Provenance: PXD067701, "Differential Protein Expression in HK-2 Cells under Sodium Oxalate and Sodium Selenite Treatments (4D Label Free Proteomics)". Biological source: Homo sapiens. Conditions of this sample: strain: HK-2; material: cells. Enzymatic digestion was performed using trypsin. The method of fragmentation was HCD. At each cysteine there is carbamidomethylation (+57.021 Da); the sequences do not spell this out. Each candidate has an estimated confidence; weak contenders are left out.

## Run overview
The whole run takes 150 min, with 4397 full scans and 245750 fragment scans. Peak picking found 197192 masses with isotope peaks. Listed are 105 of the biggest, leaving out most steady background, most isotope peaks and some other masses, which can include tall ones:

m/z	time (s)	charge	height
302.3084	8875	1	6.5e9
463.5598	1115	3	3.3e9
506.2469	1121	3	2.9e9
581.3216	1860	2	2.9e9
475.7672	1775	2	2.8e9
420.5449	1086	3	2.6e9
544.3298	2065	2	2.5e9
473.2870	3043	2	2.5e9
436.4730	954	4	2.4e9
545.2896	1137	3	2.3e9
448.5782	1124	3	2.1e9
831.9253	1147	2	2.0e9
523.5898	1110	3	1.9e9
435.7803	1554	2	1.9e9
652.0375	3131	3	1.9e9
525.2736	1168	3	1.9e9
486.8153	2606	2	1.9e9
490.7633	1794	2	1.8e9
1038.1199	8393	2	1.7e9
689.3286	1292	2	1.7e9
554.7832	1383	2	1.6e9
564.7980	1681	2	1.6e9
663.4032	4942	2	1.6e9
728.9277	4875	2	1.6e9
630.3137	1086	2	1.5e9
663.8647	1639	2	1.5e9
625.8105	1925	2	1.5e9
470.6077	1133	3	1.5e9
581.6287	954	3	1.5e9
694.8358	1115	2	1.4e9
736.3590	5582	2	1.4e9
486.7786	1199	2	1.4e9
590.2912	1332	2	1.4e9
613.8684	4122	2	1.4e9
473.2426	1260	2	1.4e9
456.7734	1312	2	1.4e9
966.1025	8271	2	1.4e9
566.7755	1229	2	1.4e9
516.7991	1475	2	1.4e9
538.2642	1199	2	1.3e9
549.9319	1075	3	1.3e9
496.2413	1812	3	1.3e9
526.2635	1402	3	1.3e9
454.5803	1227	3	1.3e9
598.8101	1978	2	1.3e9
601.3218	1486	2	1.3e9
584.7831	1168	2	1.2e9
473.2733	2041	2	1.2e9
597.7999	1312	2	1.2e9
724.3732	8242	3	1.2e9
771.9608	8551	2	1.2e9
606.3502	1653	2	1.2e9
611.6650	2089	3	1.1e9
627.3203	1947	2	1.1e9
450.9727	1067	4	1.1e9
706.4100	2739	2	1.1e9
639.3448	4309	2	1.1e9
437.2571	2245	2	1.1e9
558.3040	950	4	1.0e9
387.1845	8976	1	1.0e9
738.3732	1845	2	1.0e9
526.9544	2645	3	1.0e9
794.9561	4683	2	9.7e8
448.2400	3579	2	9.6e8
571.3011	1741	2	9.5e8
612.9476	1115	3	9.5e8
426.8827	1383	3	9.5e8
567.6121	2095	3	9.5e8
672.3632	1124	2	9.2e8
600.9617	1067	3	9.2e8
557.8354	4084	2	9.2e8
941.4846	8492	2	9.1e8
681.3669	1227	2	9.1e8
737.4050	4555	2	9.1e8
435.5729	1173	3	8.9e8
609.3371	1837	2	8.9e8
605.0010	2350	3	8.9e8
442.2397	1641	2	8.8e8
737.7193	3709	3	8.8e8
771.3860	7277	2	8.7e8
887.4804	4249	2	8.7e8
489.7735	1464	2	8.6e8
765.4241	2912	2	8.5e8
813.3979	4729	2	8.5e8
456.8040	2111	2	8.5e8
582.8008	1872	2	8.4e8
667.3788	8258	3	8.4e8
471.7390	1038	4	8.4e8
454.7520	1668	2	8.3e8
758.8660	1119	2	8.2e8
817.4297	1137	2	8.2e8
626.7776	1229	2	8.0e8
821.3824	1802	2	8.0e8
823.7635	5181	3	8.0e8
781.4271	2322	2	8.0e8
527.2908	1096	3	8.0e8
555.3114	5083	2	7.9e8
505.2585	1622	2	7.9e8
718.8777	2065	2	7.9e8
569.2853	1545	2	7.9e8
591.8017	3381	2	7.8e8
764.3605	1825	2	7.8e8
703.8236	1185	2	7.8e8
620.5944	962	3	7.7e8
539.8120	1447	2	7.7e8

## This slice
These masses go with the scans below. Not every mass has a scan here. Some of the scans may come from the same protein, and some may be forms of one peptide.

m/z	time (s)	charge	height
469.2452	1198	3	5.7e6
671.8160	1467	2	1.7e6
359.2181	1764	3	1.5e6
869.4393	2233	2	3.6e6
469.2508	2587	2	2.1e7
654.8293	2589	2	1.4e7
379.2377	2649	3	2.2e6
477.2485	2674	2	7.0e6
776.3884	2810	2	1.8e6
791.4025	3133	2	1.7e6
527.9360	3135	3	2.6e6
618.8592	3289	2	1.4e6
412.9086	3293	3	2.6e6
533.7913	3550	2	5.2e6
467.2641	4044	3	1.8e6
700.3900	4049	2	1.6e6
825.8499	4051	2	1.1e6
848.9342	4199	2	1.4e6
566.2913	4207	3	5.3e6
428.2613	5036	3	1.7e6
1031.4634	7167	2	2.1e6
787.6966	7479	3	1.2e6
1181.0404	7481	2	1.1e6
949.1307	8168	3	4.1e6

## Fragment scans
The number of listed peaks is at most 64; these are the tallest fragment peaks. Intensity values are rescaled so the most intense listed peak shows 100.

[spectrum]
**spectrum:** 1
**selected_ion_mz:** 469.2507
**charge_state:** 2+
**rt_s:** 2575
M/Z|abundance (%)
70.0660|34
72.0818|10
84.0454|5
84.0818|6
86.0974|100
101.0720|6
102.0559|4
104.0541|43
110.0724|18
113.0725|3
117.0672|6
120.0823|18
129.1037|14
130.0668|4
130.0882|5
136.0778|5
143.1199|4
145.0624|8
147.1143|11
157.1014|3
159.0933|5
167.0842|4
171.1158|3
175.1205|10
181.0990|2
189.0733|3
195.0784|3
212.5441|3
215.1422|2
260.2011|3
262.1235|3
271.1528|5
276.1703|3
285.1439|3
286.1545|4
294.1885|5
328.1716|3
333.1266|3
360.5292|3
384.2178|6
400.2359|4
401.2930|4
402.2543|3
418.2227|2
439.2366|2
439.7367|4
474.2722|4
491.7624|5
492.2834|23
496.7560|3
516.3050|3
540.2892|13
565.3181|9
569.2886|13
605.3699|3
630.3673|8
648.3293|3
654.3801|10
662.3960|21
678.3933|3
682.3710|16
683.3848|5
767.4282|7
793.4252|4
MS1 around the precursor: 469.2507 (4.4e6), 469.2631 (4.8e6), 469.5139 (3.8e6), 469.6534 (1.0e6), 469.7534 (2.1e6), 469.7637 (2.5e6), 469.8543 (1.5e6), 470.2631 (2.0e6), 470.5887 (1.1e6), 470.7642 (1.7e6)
Call: SGMGLPTFK
Confidence in the match: 99%
Labelled peaks: Imm-P = 70.0660, Imm-K-NH3 = 84.0818, Imm-L/I = 86.0974, Imm-M = 104.0541, a2 = 117.0672, Imm-F = 120.0823, y1-H2O = 129.1037, y1-NH3 = 130.0882, int(GL-CO) = 143.1199, b2 = 145.0624, y1 = 147.1143, int(GL) = 171.1158, int(GM) = 189.0733, y2 = 294.1885, b4 = 333.1266, y4-H2O = 474.2722, y4 = 492.2834, y5 = 605.3699, y6 = 662.3960, y7 = 793.4252

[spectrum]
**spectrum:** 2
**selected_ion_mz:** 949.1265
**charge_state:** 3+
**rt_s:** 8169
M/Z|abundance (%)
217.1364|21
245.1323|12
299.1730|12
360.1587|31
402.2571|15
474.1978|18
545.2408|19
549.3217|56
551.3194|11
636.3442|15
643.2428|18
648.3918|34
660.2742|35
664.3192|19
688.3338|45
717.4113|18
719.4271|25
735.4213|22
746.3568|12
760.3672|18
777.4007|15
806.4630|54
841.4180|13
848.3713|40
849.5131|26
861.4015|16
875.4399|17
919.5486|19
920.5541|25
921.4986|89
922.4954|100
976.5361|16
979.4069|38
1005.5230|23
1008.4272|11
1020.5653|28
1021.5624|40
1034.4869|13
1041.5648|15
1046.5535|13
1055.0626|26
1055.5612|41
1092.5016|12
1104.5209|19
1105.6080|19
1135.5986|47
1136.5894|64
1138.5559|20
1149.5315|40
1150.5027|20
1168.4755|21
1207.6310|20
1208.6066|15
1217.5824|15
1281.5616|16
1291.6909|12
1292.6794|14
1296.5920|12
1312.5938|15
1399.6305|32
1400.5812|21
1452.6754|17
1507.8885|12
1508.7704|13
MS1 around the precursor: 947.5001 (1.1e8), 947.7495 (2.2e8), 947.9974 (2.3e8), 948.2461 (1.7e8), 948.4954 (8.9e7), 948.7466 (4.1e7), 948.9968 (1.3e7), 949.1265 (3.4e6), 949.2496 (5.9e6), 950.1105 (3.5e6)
Call: YNLCIIPIGGGTSVSYGLMCPADETR as its M+1 isotope
Confidence in the match: 45%
Labelled peaks: b5 = 664.3192, y6 = 688.3338, b6 = 777.4007, y7 = 848.3713, y8 = 979.4069, y20++ = 1034.4869, y9 = 1092.5016

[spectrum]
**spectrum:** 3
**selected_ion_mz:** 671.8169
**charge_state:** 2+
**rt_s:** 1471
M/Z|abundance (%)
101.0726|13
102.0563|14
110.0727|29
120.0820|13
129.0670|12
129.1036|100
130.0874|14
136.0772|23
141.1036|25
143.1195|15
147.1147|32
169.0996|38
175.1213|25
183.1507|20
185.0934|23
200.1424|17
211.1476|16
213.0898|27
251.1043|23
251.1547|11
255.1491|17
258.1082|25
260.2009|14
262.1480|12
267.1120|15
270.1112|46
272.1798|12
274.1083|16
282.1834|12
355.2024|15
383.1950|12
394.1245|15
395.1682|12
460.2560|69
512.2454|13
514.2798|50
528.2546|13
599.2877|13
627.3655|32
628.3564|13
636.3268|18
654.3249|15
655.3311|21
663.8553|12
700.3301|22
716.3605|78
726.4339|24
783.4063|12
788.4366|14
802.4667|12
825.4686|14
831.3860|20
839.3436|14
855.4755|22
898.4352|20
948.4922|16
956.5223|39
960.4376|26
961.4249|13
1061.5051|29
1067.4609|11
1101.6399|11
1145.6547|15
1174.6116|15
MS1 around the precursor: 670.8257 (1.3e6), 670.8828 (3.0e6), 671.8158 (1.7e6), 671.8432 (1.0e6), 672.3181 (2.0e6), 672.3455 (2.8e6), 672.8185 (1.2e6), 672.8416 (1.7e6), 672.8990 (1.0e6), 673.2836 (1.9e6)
Call: DPGLEDPCGLNR
Confidence in the match: 99%
Labelled peaks: Imm-E = 102.0563, y1 = 175.1213, a2 = 185.0934, b2 = 213.0898, b3 = 270.1112, a4 = 355.2024, b4 = 383.1950, b5 = 512.2454, y9-H2O++ = 528.2546, y6 = 716.3605, y7 = 831.3860, y8 = 960.4376

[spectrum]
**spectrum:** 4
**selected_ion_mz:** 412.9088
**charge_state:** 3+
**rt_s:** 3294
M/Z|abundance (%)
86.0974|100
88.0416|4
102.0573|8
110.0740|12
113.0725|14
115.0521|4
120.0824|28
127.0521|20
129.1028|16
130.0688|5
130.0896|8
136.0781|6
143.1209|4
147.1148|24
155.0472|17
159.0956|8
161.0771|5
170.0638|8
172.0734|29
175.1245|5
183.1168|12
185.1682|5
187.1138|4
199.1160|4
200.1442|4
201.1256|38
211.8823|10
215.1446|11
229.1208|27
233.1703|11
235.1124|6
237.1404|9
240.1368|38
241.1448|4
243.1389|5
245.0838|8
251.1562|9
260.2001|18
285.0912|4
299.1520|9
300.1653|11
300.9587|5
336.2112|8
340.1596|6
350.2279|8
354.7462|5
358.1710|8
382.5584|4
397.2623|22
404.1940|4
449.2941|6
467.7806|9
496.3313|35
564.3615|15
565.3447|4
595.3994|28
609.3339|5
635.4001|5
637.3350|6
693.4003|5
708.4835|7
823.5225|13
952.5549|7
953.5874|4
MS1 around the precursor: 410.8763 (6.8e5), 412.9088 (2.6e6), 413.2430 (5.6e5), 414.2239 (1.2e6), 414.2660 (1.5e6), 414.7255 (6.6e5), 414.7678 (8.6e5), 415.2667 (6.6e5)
Call: GNIEDLVVHIK
Confidence in the match: 99%
Labelled peaks: Imm-L/I = 86.0974, Imm-D = 88.0416, Imm-E = 102.0573, Imm-H = 110.0740, y1-H2O = 129.1028, y1-NH3 = 130.0896, y1 = 147.1148, b2-NH3 = 155.0472, b2 = 172.0734, y2 = 260.2001, y6++ = 354.7462, y3 = 397.2623, int(LVVH) = 449.2941, y8-H2O++ = 467.7806, y4 = 496.3313, y5 = 595.3994, y6 = 708.4835, y7 = 823.5225, y8 = 952.5549

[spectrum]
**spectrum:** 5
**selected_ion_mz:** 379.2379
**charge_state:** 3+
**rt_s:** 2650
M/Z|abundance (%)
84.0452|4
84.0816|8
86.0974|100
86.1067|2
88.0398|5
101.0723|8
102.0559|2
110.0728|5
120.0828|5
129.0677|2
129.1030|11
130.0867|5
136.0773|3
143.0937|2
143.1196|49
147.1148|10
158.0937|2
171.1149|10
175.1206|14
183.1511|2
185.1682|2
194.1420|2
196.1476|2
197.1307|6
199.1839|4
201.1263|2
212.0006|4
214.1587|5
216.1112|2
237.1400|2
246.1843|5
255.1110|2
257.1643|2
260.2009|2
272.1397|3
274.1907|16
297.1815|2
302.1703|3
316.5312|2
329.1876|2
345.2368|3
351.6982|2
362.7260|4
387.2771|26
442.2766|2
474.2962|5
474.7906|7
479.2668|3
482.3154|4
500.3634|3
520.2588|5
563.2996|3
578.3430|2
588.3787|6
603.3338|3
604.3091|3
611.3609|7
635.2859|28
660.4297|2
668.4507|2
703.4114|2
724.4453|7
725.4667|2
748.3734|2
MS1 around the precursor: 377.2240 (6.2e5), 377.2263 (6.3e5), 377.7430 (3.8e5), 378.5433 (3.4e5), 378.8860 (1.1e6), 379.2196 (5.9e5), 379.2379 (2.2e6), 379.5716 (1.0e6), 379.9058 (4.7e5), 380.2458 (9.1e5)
Call: GLQILEHVVK
Confidence in the match: 99%
Labelled peaks: Imm-E-H2O = 84.0452, Imm-K-NH3 = 84.0816, Imm-L/I = 86.0974, Imm-Q = 101.0723, Imm-E = 102.0559, Imm-H = 110.0728, y1-H2O = 129.1030, y1-NH3 = 130.0867, a2 = 143.1196, y1 = 147.1148, b2 = 171.1149, int(HV) = 237.1400, y2 = 246.1843, y5-H2O++ = 297.1815, y6++ = 362.7260, y8-H2O++ = 474.2962, y8-NH3++ = 474.7906, int(LEHV) = 479.2668, y4 = 482.3154, y5 = 611.3609, y6 = 724.4453

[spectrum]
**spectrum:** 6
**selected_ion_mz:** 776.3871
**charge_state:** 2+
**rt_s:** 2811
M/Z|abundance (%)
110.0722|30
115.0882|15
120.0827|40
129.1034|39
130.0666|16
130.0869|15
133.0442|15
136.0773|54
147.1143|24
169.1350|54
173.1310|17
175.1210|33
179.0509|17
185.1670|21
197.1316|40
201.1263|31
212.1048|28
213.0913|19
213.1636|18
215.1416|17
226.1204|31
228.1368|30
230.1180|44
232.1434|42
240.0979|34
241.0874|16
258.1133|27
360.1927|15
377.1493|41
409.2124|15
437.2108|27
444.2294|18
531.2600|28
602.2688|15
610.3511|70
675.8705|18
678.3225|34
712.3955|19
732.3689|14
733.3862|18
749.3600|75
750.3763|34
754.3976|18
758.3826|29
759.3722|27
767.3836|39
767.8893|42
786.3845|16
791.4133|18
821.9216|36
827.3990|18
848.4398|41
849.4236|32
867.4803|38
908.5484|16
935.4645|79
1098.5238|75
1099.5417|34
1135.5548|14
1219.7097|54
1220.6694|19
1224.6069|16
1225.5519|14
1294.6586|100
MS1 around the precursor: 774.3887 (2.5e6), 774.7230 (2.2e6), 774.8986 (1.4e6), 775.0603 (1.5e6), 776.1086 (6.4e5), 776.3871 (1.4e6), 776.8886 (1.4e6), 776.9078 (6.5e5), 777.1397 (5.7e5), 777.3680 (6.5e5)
Call: QEPVYSVAFSPDGR
Confidence in the match: 99%
Labelled peaks: Imm-F = 120.0827, Imm-Y = 136.0773, y1 = 175.1210, a2 = 230.1180, y2 = 232.1434, b2-H2O = 240.0979, b2-NH3 = 241.0874, b2 = 258.1133, b4-NH3 = 437.2108, y4 = 444.2294, y5 = 531.2600, y6 = 678.3225, y7 = 749.3600, precursor-H2O++ = 767.3836, precursor-H2O++ M+1 = 767.8893, b7-NH3 = 786.3845, y8 = 848.4398, y9 = 935.4645, y10 = 1098.5238, y12 = 1294.6586

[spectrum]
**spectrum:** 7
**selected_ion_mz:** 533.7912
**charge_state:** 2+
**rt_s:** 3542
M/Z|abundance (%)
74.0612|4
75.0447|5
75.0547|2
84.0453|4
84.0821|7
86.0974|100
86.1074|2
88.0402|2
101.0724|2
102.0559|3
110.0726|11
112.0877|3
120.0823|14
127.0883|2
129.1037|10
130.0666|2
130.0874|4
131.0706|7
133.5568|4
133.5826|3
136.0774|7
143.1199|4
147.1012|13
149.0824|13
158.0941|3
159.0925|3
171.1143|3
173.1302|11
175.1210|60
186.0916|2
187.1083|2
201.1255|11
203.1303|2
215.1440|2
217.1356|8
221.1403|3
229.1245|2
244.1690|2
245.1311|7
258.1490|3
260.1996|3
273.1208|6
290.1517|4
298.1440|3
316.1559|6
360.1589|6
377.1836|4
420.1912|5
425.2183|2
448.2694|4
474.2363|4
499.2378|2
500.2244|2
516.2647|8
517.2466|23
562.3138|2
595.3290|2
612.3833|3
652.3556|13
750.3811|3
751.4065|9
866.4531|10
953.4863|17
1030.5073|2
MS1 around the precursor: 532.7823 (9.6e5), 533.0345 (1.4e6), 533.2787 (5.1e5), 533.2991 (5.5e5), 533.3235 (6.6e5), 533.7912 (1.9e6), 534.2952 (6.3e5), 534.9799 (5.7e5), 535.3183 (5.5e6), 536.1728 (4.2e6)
Call: ISDVGFGMLK
Confidence in the match: 99%
Labelled peaks: Imm-K-NH3 = 84.0821, Imm-L/I = 86.0974, Imm-D = 88.0402, Imm-F = 120.0823, y1-H2O = 129.1037, y1-NH3 = 130.0874, a2 = 173.1302, b2 = 201.1255, y2 = 260.1996, b3-H2O = 298.1440, b3 = 316.1559, y8-NH3++ = 425.2183, y5 = 595.3290, y6 = 652.3556, y8 = 866.4531, y9 = 953.4863

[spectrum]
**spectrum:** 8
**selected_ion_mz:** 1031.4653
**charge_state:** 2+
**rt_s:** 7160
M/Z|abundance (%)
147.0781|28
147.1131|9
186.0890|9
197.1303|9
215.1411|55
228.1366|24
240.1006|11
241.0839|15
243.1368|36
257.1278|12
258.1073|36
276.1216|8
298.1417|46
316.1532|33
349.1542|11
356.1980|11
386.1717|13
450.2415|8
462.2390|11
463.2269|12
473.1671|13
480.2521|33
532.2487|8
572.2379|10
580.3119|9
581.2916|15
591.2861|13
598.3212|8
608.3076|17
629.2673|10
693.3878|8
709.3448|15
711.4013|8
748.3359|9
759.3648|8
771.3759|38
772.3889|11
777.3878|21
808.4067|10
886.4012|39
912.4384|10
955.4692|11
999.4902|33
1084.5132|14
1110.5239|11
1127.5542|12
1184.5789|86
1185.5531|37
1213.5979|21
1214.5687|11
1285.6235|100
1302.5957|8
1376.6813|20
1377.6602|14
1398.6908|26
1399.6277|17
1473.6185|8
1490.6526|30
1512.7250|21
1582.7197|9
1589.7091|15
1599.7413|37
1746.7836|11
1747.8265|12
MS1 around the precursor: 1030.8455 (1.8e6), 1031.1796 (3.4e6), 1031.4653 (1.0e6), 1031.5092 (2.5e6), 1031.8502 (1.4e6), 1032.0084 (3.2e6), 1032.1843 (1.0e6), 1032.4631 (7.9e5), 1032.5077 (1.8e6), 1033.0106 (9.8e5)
Call: DGDGQVNYEEFVQMMTAK
Confidence in the match: 85%
Labelled peaks: y1 = 147.1131, y4 = 450.2415, b5 = 473.1671, b6 = 572.2379, y6 = 709.3448, y7 = 808.4067, y8 = 955.4692, y9 = 1084.5132, y12-NH3 = 1473.6185, y12 = 1490.6526, y13 = 1589.7091

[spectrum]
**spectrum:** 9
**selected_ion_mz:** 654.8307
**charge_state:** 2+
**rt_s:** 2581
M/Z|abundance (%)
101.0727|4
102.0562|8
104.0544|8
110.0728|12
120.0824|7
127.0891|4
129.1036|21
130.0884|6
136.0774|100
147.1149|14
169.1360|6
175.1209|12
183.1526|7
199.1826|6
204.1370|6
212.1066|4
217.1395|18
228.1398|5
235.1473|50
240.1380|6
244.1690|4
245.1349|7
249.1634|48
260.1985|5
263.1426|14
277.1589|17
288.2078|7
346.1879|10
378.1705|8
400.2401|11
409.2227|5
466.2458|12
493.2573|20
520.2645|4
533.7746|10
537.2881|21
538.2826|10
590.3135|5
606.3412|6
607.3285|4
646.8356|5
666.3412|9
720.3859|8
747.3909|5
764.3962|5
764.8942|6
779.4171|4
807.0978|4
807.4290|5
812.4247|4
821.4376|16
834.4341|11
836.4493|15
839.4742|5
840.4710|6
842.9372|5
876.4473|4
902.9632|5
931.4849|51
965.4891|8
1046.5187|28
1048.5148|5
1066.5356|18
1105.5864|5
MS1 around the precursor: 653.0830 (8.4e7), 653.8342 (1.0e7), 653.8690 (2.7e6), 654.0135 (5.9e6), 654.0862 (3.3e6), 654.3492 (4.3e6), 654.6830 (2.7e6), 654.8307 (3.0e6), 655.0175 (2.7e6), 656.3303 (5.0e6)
Call: YVDPNNIFGNR
Confidence in the match: 99%
Labelled peaks: Imm-F = 120.0824, Imm-Y = 136.0774, y1 = 175.1209, int(PN) = 212.1066, a2 = 235.1473, b2 = 263.1426, y3 = 346.1879, b3 = 378.1705, y8++ = 466.2458, y4 = 493.2573, y5 = 606.3412, y6 = 720.3859, y7 = 834.4341, y8 = 931.4849, y9 = 1046.5187

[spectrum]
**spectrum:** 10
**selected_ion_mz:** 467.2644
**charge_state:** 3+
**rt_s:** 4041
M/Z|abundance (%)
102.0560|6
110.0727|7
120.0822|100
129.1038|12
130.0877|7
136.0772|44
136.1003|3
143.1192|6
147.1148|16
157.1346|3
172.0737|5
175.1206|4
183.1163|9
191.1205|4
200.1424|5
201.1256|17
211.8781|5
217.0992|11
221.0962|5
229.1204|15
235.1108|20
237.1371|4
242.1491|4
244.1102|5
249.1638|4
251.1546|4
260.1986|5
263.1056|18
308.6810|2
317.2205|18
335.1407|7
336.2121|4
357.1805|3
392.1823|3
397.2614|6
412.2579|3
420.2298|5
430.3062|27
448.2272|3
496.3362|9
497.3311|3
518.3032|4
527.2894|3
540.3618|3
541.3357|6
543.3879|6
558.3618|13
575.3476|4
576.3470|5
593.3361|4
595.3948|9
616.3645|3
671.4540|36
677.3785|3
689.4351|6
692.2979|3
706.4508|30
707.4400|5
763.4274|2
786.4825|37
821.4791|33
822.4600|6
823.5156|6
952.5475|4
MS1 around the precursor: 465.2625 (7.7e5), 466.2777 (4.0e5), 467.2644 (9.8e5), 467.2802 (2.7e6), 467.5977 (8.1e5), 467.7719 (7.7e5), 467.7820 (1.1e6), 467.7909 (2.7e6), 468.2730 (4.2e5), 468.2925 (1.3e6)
Relative to scan 4, this peptide measures about 163.07 Da heavier. Shared peaks include that scan's y1, y2, y3, y4, y5, y7 and y8. Moved by the same mass: scan 4's b2 to 335.1407 (b3 here).
Call: YGNIEDLVVHIK
Confidence in the match: 99%
Labelled peaks: Imm-E = 102.0560, Imm-H = 110.0727, y1-H2O = 129.1038, y1-NH3 = 130.0877, Imm-Y = 136.0772, y1 = 147.1148, b2 = 221.0962, y2 = 260.1986, b3 = 335.1407, y3 = 397.2614, y7++ = 412.2579, a4 = 420.2298, b4 = 448.2272, y4 = 496.3362, y5 = 595.3948, b6 = 692.2979, y7 = 823.5156, y8 = 952.5475

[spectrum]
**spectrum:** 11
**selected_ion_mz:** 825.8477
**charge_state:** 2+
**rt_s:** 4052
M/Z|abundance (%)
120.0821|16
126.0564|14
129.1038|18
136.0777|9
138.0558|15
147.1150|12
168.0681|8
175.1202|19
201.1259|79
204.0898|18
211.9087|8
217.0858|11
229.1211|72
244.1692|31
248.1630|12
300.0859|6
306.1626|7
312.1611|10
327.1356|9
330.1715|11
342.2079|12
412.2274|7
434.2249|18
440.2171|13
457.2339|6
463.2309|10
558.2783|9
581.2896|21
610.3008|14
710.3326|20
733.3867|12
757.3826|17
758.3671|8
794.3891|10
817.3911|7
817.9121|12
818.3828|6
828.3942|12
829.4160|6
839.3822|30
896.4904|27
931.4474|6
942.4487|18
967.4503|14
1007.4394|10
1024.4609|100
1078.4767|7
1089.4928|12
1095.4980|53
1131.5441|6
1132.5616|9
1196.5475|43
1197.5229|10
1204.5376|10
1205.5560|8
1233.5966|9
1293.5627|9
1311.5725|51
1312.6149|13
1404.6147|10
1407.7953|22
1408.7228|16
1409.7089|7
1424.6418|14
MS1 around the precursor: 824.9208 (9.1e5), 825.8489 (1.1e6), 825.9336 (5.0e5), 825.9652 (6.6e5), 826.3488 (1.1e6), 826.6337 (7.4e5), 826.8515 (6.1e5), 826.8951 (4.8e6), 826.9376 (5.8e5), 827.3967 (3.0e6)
Call: DSDEDFNAFFNSSR
Confidence in the match: 90%
Labelled peaks: Imm-F = 120.0821, y1 = 175.1202, b3-H2O = 300.0859, y4 = 463.2309, y5 = 610.3008, y6 = 757.3826, y7 = 828.3942, y8 = 942.4487, y9 = 1089.4928, y10 = 1204.5376

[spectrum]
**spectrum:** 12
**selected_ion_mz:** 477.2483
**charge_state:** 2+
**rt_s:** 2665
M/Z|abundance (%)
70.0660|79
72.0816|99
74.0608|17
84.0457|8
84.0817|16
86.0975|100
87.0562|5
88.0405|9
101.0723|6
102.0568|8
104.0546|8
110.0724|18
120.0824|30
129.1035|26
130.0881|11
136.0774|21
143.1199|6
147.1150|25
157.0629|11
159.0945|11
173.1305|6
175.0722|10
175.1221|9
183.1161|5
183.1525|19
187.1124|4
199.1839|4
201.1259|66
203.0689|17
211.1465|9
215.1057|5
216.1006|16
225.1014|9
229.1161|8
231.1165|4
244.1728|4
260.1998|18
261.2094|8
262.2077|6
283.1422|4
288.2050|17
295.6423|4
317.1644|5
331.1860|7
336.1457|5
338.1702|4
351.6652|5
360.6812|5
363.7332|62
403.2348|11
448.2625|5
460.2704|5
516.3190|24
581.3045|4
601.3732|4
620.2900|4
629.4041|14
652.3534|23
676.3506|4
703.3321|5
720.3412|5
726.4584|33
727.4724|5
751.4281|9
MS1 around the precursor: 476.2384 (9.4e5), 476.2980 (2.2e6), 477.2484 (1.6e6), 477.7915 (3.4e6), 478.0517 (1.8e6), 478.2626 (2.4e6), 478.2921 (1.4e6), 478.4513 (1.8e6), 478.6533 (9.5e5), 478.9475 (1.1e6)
Relative to scan 7, the neutral mass is about 113.09 Da lighter. Recurring here: scan 7's y2 and y6. Shifted by that mass: scan 7's b3 to 203.0689 (b2 here).
Call: SDVGFGMLK
Confidence in the match: 75%
Labelled peaks: Imm-V = 72.0816, Imm-K-NH3 = 84.0817, Imm-L/I = 86.0975, Imm-D = 88.0405, Imm-M = 104.0546, Imm-F = 120.0824, y1-H2O = 129.1035, y1-NH3 = 130.0881, y1 = 147.1150, a2 = 175.0722, b2 = 203.0689, y2 = 260.1998, y4 = 448.2625, y6 = 652.3534, y7 = 751.4281

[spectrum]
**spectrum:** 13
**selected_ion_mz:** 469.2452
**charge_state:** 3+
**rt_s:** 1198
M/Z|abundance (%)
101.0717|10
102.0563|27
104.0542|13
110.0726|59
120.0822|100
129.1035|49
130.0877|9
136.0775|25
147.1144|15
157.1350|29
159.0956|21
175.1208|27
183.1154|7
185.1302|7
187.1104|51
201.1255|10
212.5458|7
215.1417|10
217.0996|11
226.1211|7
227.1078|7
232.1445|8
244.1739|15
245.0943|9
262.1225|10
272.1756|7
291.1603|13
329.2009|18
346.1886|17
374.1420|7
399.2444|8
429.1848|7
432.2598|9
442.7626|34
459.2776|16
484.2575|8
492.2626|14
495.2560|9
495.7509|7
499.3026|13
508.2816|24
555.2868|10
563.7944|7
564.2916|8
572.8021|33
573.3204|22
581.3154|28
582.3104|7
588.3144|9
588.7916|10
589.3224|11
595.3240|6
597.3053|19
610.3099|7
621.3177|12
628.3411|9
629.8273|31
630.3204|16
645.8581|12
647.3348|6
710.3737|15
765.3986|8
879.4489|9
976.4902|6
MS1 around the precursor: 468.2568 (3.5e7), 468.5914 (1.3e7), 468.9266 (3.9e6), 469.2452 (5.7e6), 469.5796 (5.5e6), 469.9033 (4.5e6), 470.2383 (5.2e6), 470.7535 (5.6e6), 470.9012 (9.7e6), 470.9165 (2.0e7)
Call: FNEMSAQGLRPR
Confidence in the match: 99%
Labelled peaks: Imm-Q = 101.0717, Imm-E = 102.0563, Imm-M = 104.0542, Imm-F = 120.0822, y1 = 175.1208, b2-NH3 = 245.0943, b2 = 262.1225, y2 = 272.1756, b3-NH3 = 374.1420, y7++ = 399.2444, y8++ = 442.7626, y9++ = 508.2816, y10-H2O++ = 563.7944, y10-NH3++ = 564.2916, y10++ = 572.8021, y11-NH3++ = 621.3177, y11++ = 629.8273

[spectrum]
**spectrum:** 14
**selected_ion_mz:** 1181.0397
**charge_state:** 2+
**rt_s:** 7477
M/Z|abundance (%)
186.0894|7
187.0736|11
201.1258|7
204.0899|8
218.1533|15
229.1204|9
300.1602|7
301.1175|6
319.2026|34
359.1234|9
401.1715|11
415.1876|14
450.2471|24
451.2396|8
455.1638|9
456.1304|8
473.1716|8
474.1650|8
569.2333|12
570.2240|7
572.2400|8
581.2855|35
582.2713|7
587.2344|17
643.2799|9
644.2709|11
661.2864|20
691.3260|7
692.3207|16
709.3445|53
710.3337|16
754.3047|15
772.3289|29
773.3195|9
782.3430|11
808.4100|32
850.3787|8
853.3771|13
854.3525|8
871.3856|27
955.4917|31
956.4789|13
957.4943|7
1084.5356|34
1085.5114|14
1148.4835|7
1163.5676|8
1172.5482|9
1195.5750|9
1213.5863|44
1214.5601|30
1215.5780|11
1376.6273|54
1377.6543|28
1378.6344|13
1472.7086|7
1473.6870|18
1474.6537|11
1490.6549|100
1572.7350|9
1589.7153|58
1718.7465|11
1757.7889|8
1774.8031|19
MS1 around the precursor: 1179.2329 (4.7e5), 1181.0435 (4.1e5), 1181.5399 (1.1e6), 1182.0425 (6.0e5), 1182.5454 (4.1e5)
Against scan 8, this peptide measures about 299.15 Da heavier. Recurring here: that scan's y4, y6, y7, y9, y12 and y13. Moved by the same mass: scan 8's b5 to 772.3289 (b8 here), b6 to 871.3856 (b9 here).
Call: ADIDGDGQVNYEEFVQMMTAK
Confidence in the match: 99%
Labelled peaks: int(GQ) = 186.0894, b2 = 187.0736, y2-NH3 = 201.1258, y2 = 218.1533, int(DI) = 229.1204, b3 = 300.1602, int(DGQ) = 301.1175, y3 = 319.2026, int(DIDG) = 401.1715, b4 = 415.1876, y4 = 450.2471, b6-H2O = 569.2333, y5 = 581.2855, b6 = 587.2344, b7 = 644.2709, y6-H2O = 691.3260, y6-NH3 = 692.3207, y6 = 709.3445, b8-H2O = 754.3047, b8 = 772.3289, y7 = 808.4100, y14-H2O++ = 850.3787, b9-H2O = 853.3771, b9-NH3 = 854.3525, b9 = 871.3856, y8 = 955.4917, y9 = 1084.5356, b11 = 1148.4835, y10-H2O = 1195.5750, y10 = 1213.5863, y11 = 1376.6273, y12 = 1490.6549, y13-NH3 = 1572.7350, y13 = 1589.7153, y15-NH3 = 1757.7889, y15 = 1774.8031

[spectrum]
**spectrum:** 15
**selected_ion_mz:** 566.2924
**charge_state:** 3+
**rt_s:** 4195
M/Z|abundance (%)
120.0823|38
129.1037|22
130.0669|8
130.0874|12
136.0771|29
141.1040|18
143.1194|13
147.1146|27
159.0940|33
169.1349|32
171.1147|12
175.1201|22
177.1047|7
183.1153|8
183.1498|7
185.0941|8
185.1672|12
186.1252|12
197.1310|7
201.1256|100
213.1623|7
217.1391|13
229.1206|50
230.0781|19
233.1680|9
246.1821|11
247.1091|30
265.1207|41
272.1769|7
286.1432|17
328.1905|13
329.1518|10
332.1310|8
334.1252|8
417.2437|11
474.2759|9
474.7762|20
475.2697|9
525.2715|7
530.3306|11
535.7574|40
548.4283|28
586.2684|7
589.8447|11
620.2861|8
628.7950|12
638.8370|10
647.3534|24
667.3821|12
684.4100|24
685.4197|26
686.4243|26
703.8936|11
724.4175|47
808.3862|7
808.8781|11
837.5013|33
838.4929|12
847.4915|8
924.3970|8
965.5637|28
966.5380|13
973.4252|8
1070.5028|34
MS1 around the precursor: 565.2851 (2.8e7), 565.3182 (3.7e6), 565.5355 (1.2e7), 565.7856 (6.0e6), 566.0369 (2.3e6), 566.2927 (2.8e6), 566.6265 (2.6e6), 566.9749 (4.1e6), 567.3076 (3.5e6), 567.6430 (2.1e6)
Call: DIVLWPTCHDDVVK
Confidence in the match: 99%
Labelled peaks: y1-H2O = 129.1037, y1-NH3 = 130.0874, y1 = 147.1146, Imm-W = 159.0940, a2 = 201.1256, b2 = 229.1206, y2 = 246.1821, b3 = 328.1905, y9++ = 535.7574, y10-NH3++ = 620.2861, y10++ = 628.7950, b6 = 724.4175, y9 = 1070.5028

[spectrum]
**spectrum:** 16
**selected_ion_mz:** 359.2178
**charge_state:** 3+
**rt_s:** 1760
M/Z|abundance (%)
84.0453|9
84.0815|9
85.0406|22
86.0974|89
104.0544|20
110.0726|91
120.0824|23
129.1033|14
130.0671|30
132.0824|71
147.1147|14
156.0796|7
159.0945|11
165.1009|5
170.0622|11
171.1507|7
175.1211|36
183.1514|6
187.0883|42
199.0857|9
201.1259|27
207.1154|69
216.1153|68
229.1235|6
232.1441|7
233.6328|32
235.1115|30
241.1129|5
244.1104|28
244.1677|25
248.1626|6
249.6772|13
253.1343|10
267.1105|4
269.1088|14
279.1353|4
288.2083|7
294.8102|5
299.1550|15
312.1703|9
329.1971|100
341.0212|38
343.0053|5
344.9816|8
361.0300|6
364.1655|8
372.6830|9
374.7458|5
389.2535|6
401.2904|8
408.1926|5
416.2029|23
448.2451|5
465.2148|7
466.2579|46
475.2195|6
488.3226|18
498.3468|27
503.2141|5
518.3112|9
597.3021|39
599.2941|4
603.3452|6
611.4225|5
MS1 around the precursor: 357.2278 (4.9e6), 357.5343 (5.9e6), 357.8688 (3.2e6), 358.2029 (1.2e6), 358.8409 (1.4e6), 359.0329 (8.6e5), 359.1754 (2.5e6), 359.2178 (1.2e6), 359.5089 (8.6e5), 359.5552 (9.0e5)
Call: TPEHLPLLR
Confidence in the match: 85%
Labelled peaks: Imm-E-H2O = 84.0453, Imm-L/I = 86.0974, Imm-H = 110.0726, y1 = 175.1211, y4++ = 249.6772, y2 = 288.2083, int(PEH) = 364.1655, y6++ = 374.7458, y3 = 401.2904, b4 = 465.2148, y4 = 498.3468, y5 = 611.4225

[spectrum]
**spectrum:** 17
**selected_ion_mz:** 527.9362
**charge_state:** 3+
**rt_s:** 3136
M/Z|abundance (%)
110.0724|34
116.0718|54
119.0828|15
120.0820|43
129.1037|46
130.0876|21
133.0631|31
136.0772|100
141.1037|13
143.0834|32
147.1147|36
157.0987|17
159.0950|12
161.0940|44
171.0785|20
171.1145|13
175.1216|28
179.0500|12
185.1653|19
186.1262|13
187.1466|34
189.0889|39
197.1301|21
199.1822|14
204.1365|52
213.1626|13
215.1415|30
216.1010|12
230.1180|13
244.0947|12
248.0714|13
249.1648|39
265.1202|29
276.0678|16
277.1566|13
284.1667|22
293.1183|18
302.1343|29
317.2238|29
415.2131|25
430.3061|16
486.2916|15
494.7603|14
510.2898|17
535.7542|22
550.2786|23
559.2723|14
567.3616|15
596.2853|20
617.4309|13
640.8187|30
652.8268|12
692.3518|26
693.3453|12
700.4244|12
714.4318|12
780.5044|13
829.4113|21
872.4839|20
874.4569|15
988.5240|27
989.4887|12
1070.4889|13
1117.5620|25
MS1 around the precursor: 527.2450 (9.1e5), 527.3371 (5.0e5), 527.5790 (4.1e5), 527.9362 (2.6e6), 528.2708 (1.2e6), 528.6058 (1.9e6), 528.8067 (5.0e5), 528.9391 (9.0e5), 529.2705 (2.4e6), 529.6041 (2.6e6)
Call: STLYENCFHILGK
Confidence in the match: 99%
Labelled peaks: Imm-H = 110.0724, Imm-F = 120.0820, y1-H2O = 129.1037, y1-NH3 = 130.0876, Imm-Y = 136.0772, y1 = 147.1147, a2 = 161.0940, b2-H2O = 171.0785, y2-H2O = 186.1262, b2 = 189.0889, y2 = 204.1365, b3-H2O = 284.1667, y3 = 317.2238, y4 = 430.3061, y8++ = 494.7603, y9-H2O++ = 550.2786, y9++ = 559.2723, y5 = 567.3616, y10++ = 640.8187, y6 = 714.4318, y7 = 874.4569, y8 = 988.5240, y9 = 1117.5620

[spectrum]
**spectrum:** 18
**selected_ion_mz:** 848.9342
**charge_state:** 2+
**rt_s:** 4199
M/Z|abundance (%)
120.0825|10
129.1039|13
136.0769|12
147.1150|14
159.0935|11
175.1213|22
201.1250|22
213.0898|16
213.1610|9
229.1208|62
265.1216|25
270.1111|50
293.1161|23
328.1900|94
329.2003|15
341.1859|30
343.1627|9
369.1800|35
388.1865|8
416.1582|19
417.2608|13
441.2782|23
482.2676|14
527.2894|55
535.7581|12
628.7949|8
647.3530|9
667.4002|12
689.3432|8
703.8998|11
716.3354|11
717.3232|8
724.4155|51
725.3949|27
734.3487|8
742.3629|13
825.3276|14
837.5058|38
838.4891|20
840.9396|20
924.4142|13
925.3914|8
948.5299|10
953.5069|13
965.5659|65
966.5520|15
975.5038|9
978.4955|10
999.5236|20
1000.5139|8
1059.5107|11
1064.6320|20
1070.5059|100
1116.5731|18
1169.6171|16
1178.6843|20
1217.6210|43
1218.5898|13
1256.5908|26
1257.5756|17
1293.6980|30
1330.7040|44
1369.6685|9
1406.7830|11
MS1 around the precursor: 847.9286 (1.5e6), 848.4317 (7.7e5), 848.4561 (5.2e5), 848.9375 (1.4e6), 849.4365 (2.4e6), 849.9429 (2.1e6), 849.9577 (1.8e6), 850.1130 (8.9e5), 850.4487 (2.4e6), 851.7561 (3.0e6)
The same neutral mass as scan 15, at another charge and at about the same time. The peaks in common include that scan's b2, b3, b6, y1, y9, y9++ and y10++.
Call: DIVLWPTCHDDVVK
Confidence in the match: 75%
Labelled peaks: y1-H2O = 129.1039, y1 = 147.1150, Imm-W = 159.0935, a2 = 201.1250, b2 = 229.1208, b3 = 328.1900, b4 = 441.2782, y9++ = 535.7581, y10++ = 628.7949, b6 = 724.4155, y9 = 1070.5059, y10 = 1256.5908, y11 = 1369.6685

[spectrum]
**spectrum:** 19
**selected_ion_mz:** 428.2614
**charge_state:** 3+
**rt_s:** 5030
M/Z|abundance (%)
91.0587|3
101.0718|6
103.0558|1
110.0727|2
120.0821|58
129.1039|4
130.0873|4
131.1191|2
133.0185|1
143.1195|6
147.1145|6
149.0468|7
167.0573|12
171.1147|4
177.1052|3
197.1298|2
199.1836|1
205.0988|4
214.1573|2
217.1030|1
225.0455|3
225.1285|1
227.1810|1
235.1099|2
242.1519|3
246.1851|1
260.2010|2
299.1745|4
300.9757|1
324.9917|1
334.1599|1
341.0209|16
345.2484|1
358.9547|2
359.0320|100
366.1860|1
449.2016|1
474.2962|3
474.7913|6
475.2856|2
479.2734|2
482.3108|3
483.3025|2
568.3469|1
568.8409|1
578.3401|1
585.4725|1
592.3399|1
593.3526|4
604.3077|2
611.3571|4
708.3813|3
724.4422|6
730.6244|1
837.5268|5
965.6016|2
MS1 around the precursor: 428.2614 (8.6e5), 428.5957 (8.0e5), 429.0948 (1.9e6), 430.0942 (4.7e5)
Compared with scan 5, this peptide measures about 147.07 Da heavier. Recurring here: scan 5's y1, y2, y4, y5 and y6.
Call: FGLQILEHVVK
Confidence in the match: 99%
Labelled peaks: Imm-Q = 101.0718, Imm-H = 110.0727, Imm-F = 120.0821, y1-H2O = 129.1039, y1-NH3 = 130.0873, y1 = 147.1145, a2 = 177.1052, b2 = 205.0988, y2 = 246.1851, int(GLQ) = 299.1745, y3 = 345.2484, y8-H2O++ = 474.2962, y8-NH3++ = 474.7913, y4 = 482.3108, y8++ = 483.3025, y10++ = 568.3469, b10++ = 568.8409, y5-H2O = 593.3526, y5 = 611.3571, y6 = 724.4422, y7 = 837.5268

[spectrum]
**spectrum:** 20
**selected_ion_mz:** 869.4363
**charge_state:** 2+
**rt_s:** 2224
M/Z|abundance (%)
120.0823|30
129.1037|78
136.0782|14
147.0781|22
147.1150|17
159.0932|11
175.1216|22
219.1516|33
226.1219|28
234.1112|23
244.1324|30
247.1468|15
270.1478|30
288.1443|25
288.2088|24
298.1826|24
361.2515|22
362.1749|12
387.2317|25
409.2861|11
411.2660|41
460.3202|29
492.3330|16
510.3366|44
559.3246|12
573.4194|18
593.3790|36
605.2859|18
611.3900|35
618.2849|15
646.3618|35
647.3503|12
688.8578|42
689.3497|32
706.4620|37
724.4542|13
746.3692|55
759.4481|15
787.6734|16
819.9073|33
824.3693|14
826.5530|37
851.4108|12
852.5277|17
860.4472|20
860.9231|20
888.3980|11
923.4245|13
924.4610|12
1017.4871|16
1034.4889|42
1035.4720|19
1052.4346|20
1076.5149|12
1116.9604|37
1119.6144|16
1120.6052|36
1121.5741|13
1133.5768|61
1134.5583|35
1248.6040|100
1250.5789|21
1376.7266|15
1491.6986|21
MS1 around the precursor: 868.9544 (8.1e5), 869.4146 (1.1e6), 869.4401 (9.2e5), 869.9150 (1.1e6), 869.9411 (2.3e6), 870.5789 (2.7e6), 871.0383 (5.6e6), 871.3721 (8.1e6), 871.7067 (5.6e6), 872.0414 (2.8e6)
Call: VFDKDGN(-17.03)GYISAAELR
Confidence in the match: 70%
Labelled peaks: Imm-F = 120.0823, Imm-Y = 136.0782, y1 = 175.1216, a2 = 219.1516, b2 = 247.1468, y2 = 288.2088, b3 = 362.1749, y5 = 559.3246, b5 = 605.2859, y6 = 646.3618, y13++ = 688.8578, y14++ = 746.3692, y7 = 759.4481, y15++ = 819.9073, precursor-H2O++ = 860.4472, precursor-NH3++ = 860.9231, y11 = 1133.5768, y12 = 1248.6040, b12 = 1250.5789, y13 = 1376.7266, y14 = 1491.6986

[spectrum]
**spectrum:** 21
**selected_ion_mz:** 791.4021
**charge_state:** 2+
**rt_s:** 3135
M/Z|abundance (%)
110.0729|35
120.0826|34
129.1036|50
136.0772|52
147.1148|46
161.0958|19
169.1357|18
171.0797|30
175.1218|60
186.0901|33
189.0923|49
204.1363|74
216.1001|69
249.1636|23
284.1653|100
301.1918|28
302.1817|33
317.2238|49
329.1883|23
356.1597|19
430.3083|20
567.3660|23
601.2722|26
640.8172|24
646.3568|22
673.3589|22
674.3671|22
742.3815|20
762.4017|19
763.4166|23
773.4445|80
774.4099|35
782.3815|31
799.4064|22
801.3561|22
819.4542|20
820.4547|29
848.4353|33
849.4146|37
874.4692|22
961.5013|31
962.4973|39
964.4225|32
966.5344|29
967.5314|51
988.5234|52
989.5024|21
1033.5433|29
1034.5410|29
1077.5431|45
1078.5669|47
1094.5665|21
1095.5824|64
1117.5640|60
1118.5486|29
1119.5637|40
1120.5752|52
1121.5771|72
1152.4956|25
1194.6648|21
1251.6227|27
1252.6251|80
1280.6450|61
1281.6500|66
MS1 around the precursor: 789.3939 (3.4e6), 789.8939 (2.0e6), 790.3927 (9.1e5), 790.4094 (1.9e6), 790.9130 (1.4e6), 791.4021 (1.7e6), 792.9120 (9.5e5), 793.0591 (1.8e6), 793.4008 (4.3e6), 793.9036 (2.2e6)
Same neutral mass as scan 17, at another charge and at about the same time. Shared peaks include that scan's y2, y3, y4, y5, y7, y8, y9 and y10++.
Call: STLYENCFHILGK
Confidence in the match: 99%
Labelled peaks: Imm-H = 110.0729, Imm-F = 120.0826, y1-H2O = 129.1036, Imm-Y = 136.0772, y1 = 147.1148, a2 = 161.0958, b2-H2O = 171.0797, b2 = 189.0923, y2 = 204.1363, b3-H2O = 284.1653, y3 = 317.2238, y4 = 430.3083, y5 = 567.3660, y10++ = 640.8172, y7 = 874.4692, y8 = 988.5234, y9 = 1117.5640, b9 = 1152.4956, y10 = 1280.6450, y10 M+1 = 1281.6500

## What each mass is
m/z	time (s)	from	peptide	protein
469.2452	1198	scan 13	FNEMSAQGLRPR	CCDC6
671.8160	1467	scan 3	DPGLEDPCGLNR	XPO5
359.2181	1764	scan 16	TPEHLPLLR	DCPS
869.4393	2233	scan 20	VFDKDGN(-17.03)GYISAAELR (uncertain)	CALM1, if the peptide is right
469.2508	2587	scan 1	SGMGLPTFK	AGPS
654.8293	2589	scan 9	YVDPNNIFGNR	AGPS
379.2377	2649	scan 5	GLQILEHVVK	XPO5
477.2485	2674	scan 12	SDVGFGMLK (uncertain)	AGPS, if the peptide is right
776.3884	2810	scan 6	QEPVYSVAFSPDGR	TBL1XR1
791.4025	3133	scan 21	STLYENCFHILGK	XPO5
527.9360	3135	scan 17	STLYENCFHILGK	XPO5
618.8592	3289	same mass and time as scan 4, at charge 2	GNIEDLVVHIK	AGPS
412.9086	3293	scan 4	GNIEDLVVHIK	AGPS
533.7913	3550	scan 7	ISDVGFGMLK	AGPS
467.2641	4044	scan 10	YGNIEDLVVHIK	AGPS
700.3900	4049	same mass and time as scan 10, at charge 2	YGNIEDLVVHIK	AGPS
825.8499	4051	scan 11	DSDEDFNAFFNSSR	XPO5
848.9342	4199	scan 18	DIVLWPTCHDDVVK (uncertain)	AGPS, if the peptide is right
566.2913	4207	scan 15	DIVLWPTCHDDVVK	AGPS
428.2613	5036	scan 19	FGLQILEHVVK	XPO5
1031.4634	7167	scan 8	DGDGQVNYEEFVQMMTAK	CALM1
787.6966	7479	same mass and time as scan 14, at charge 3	ADIDGDGQVNYEEFVQMMTAK	CALM1
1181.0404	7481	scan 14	ADIDGDGQVNYEEFVQMMTAK	CALM1
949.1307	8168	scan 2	YNLCIIPIGGGTSVSYGLMCPADETR as its M+1 isotope (only a guess)	AGPS, if the peptide is right

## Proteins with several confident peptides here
- Scans 1, 4, 7, 9, 10 and 15: 6 peptides of Alkyldihydroxyacetonephosphate synthase, peroxisomal (AGPS, O00116). These scans cover residues 121-129, 207-220, 326-337, 631-640 and 645-655 of its 658 residues. Scans 2, 12 and 18 may belong here too.
- Scans 3, 5, 11, 17, 19 and 21: 5 peptides of Exportin-5 (XPO5, Q9HAV4). These scans cover residues 66-76, 427-440, 707-718 and 841-853 of its 1204 residues.
- Scans 8 and 14: 2 peptides of Calmodulin-1 (CALM1, P0DP23). These scans cover residues 129-149 of its 149 residues. Scan 20 may belong here too.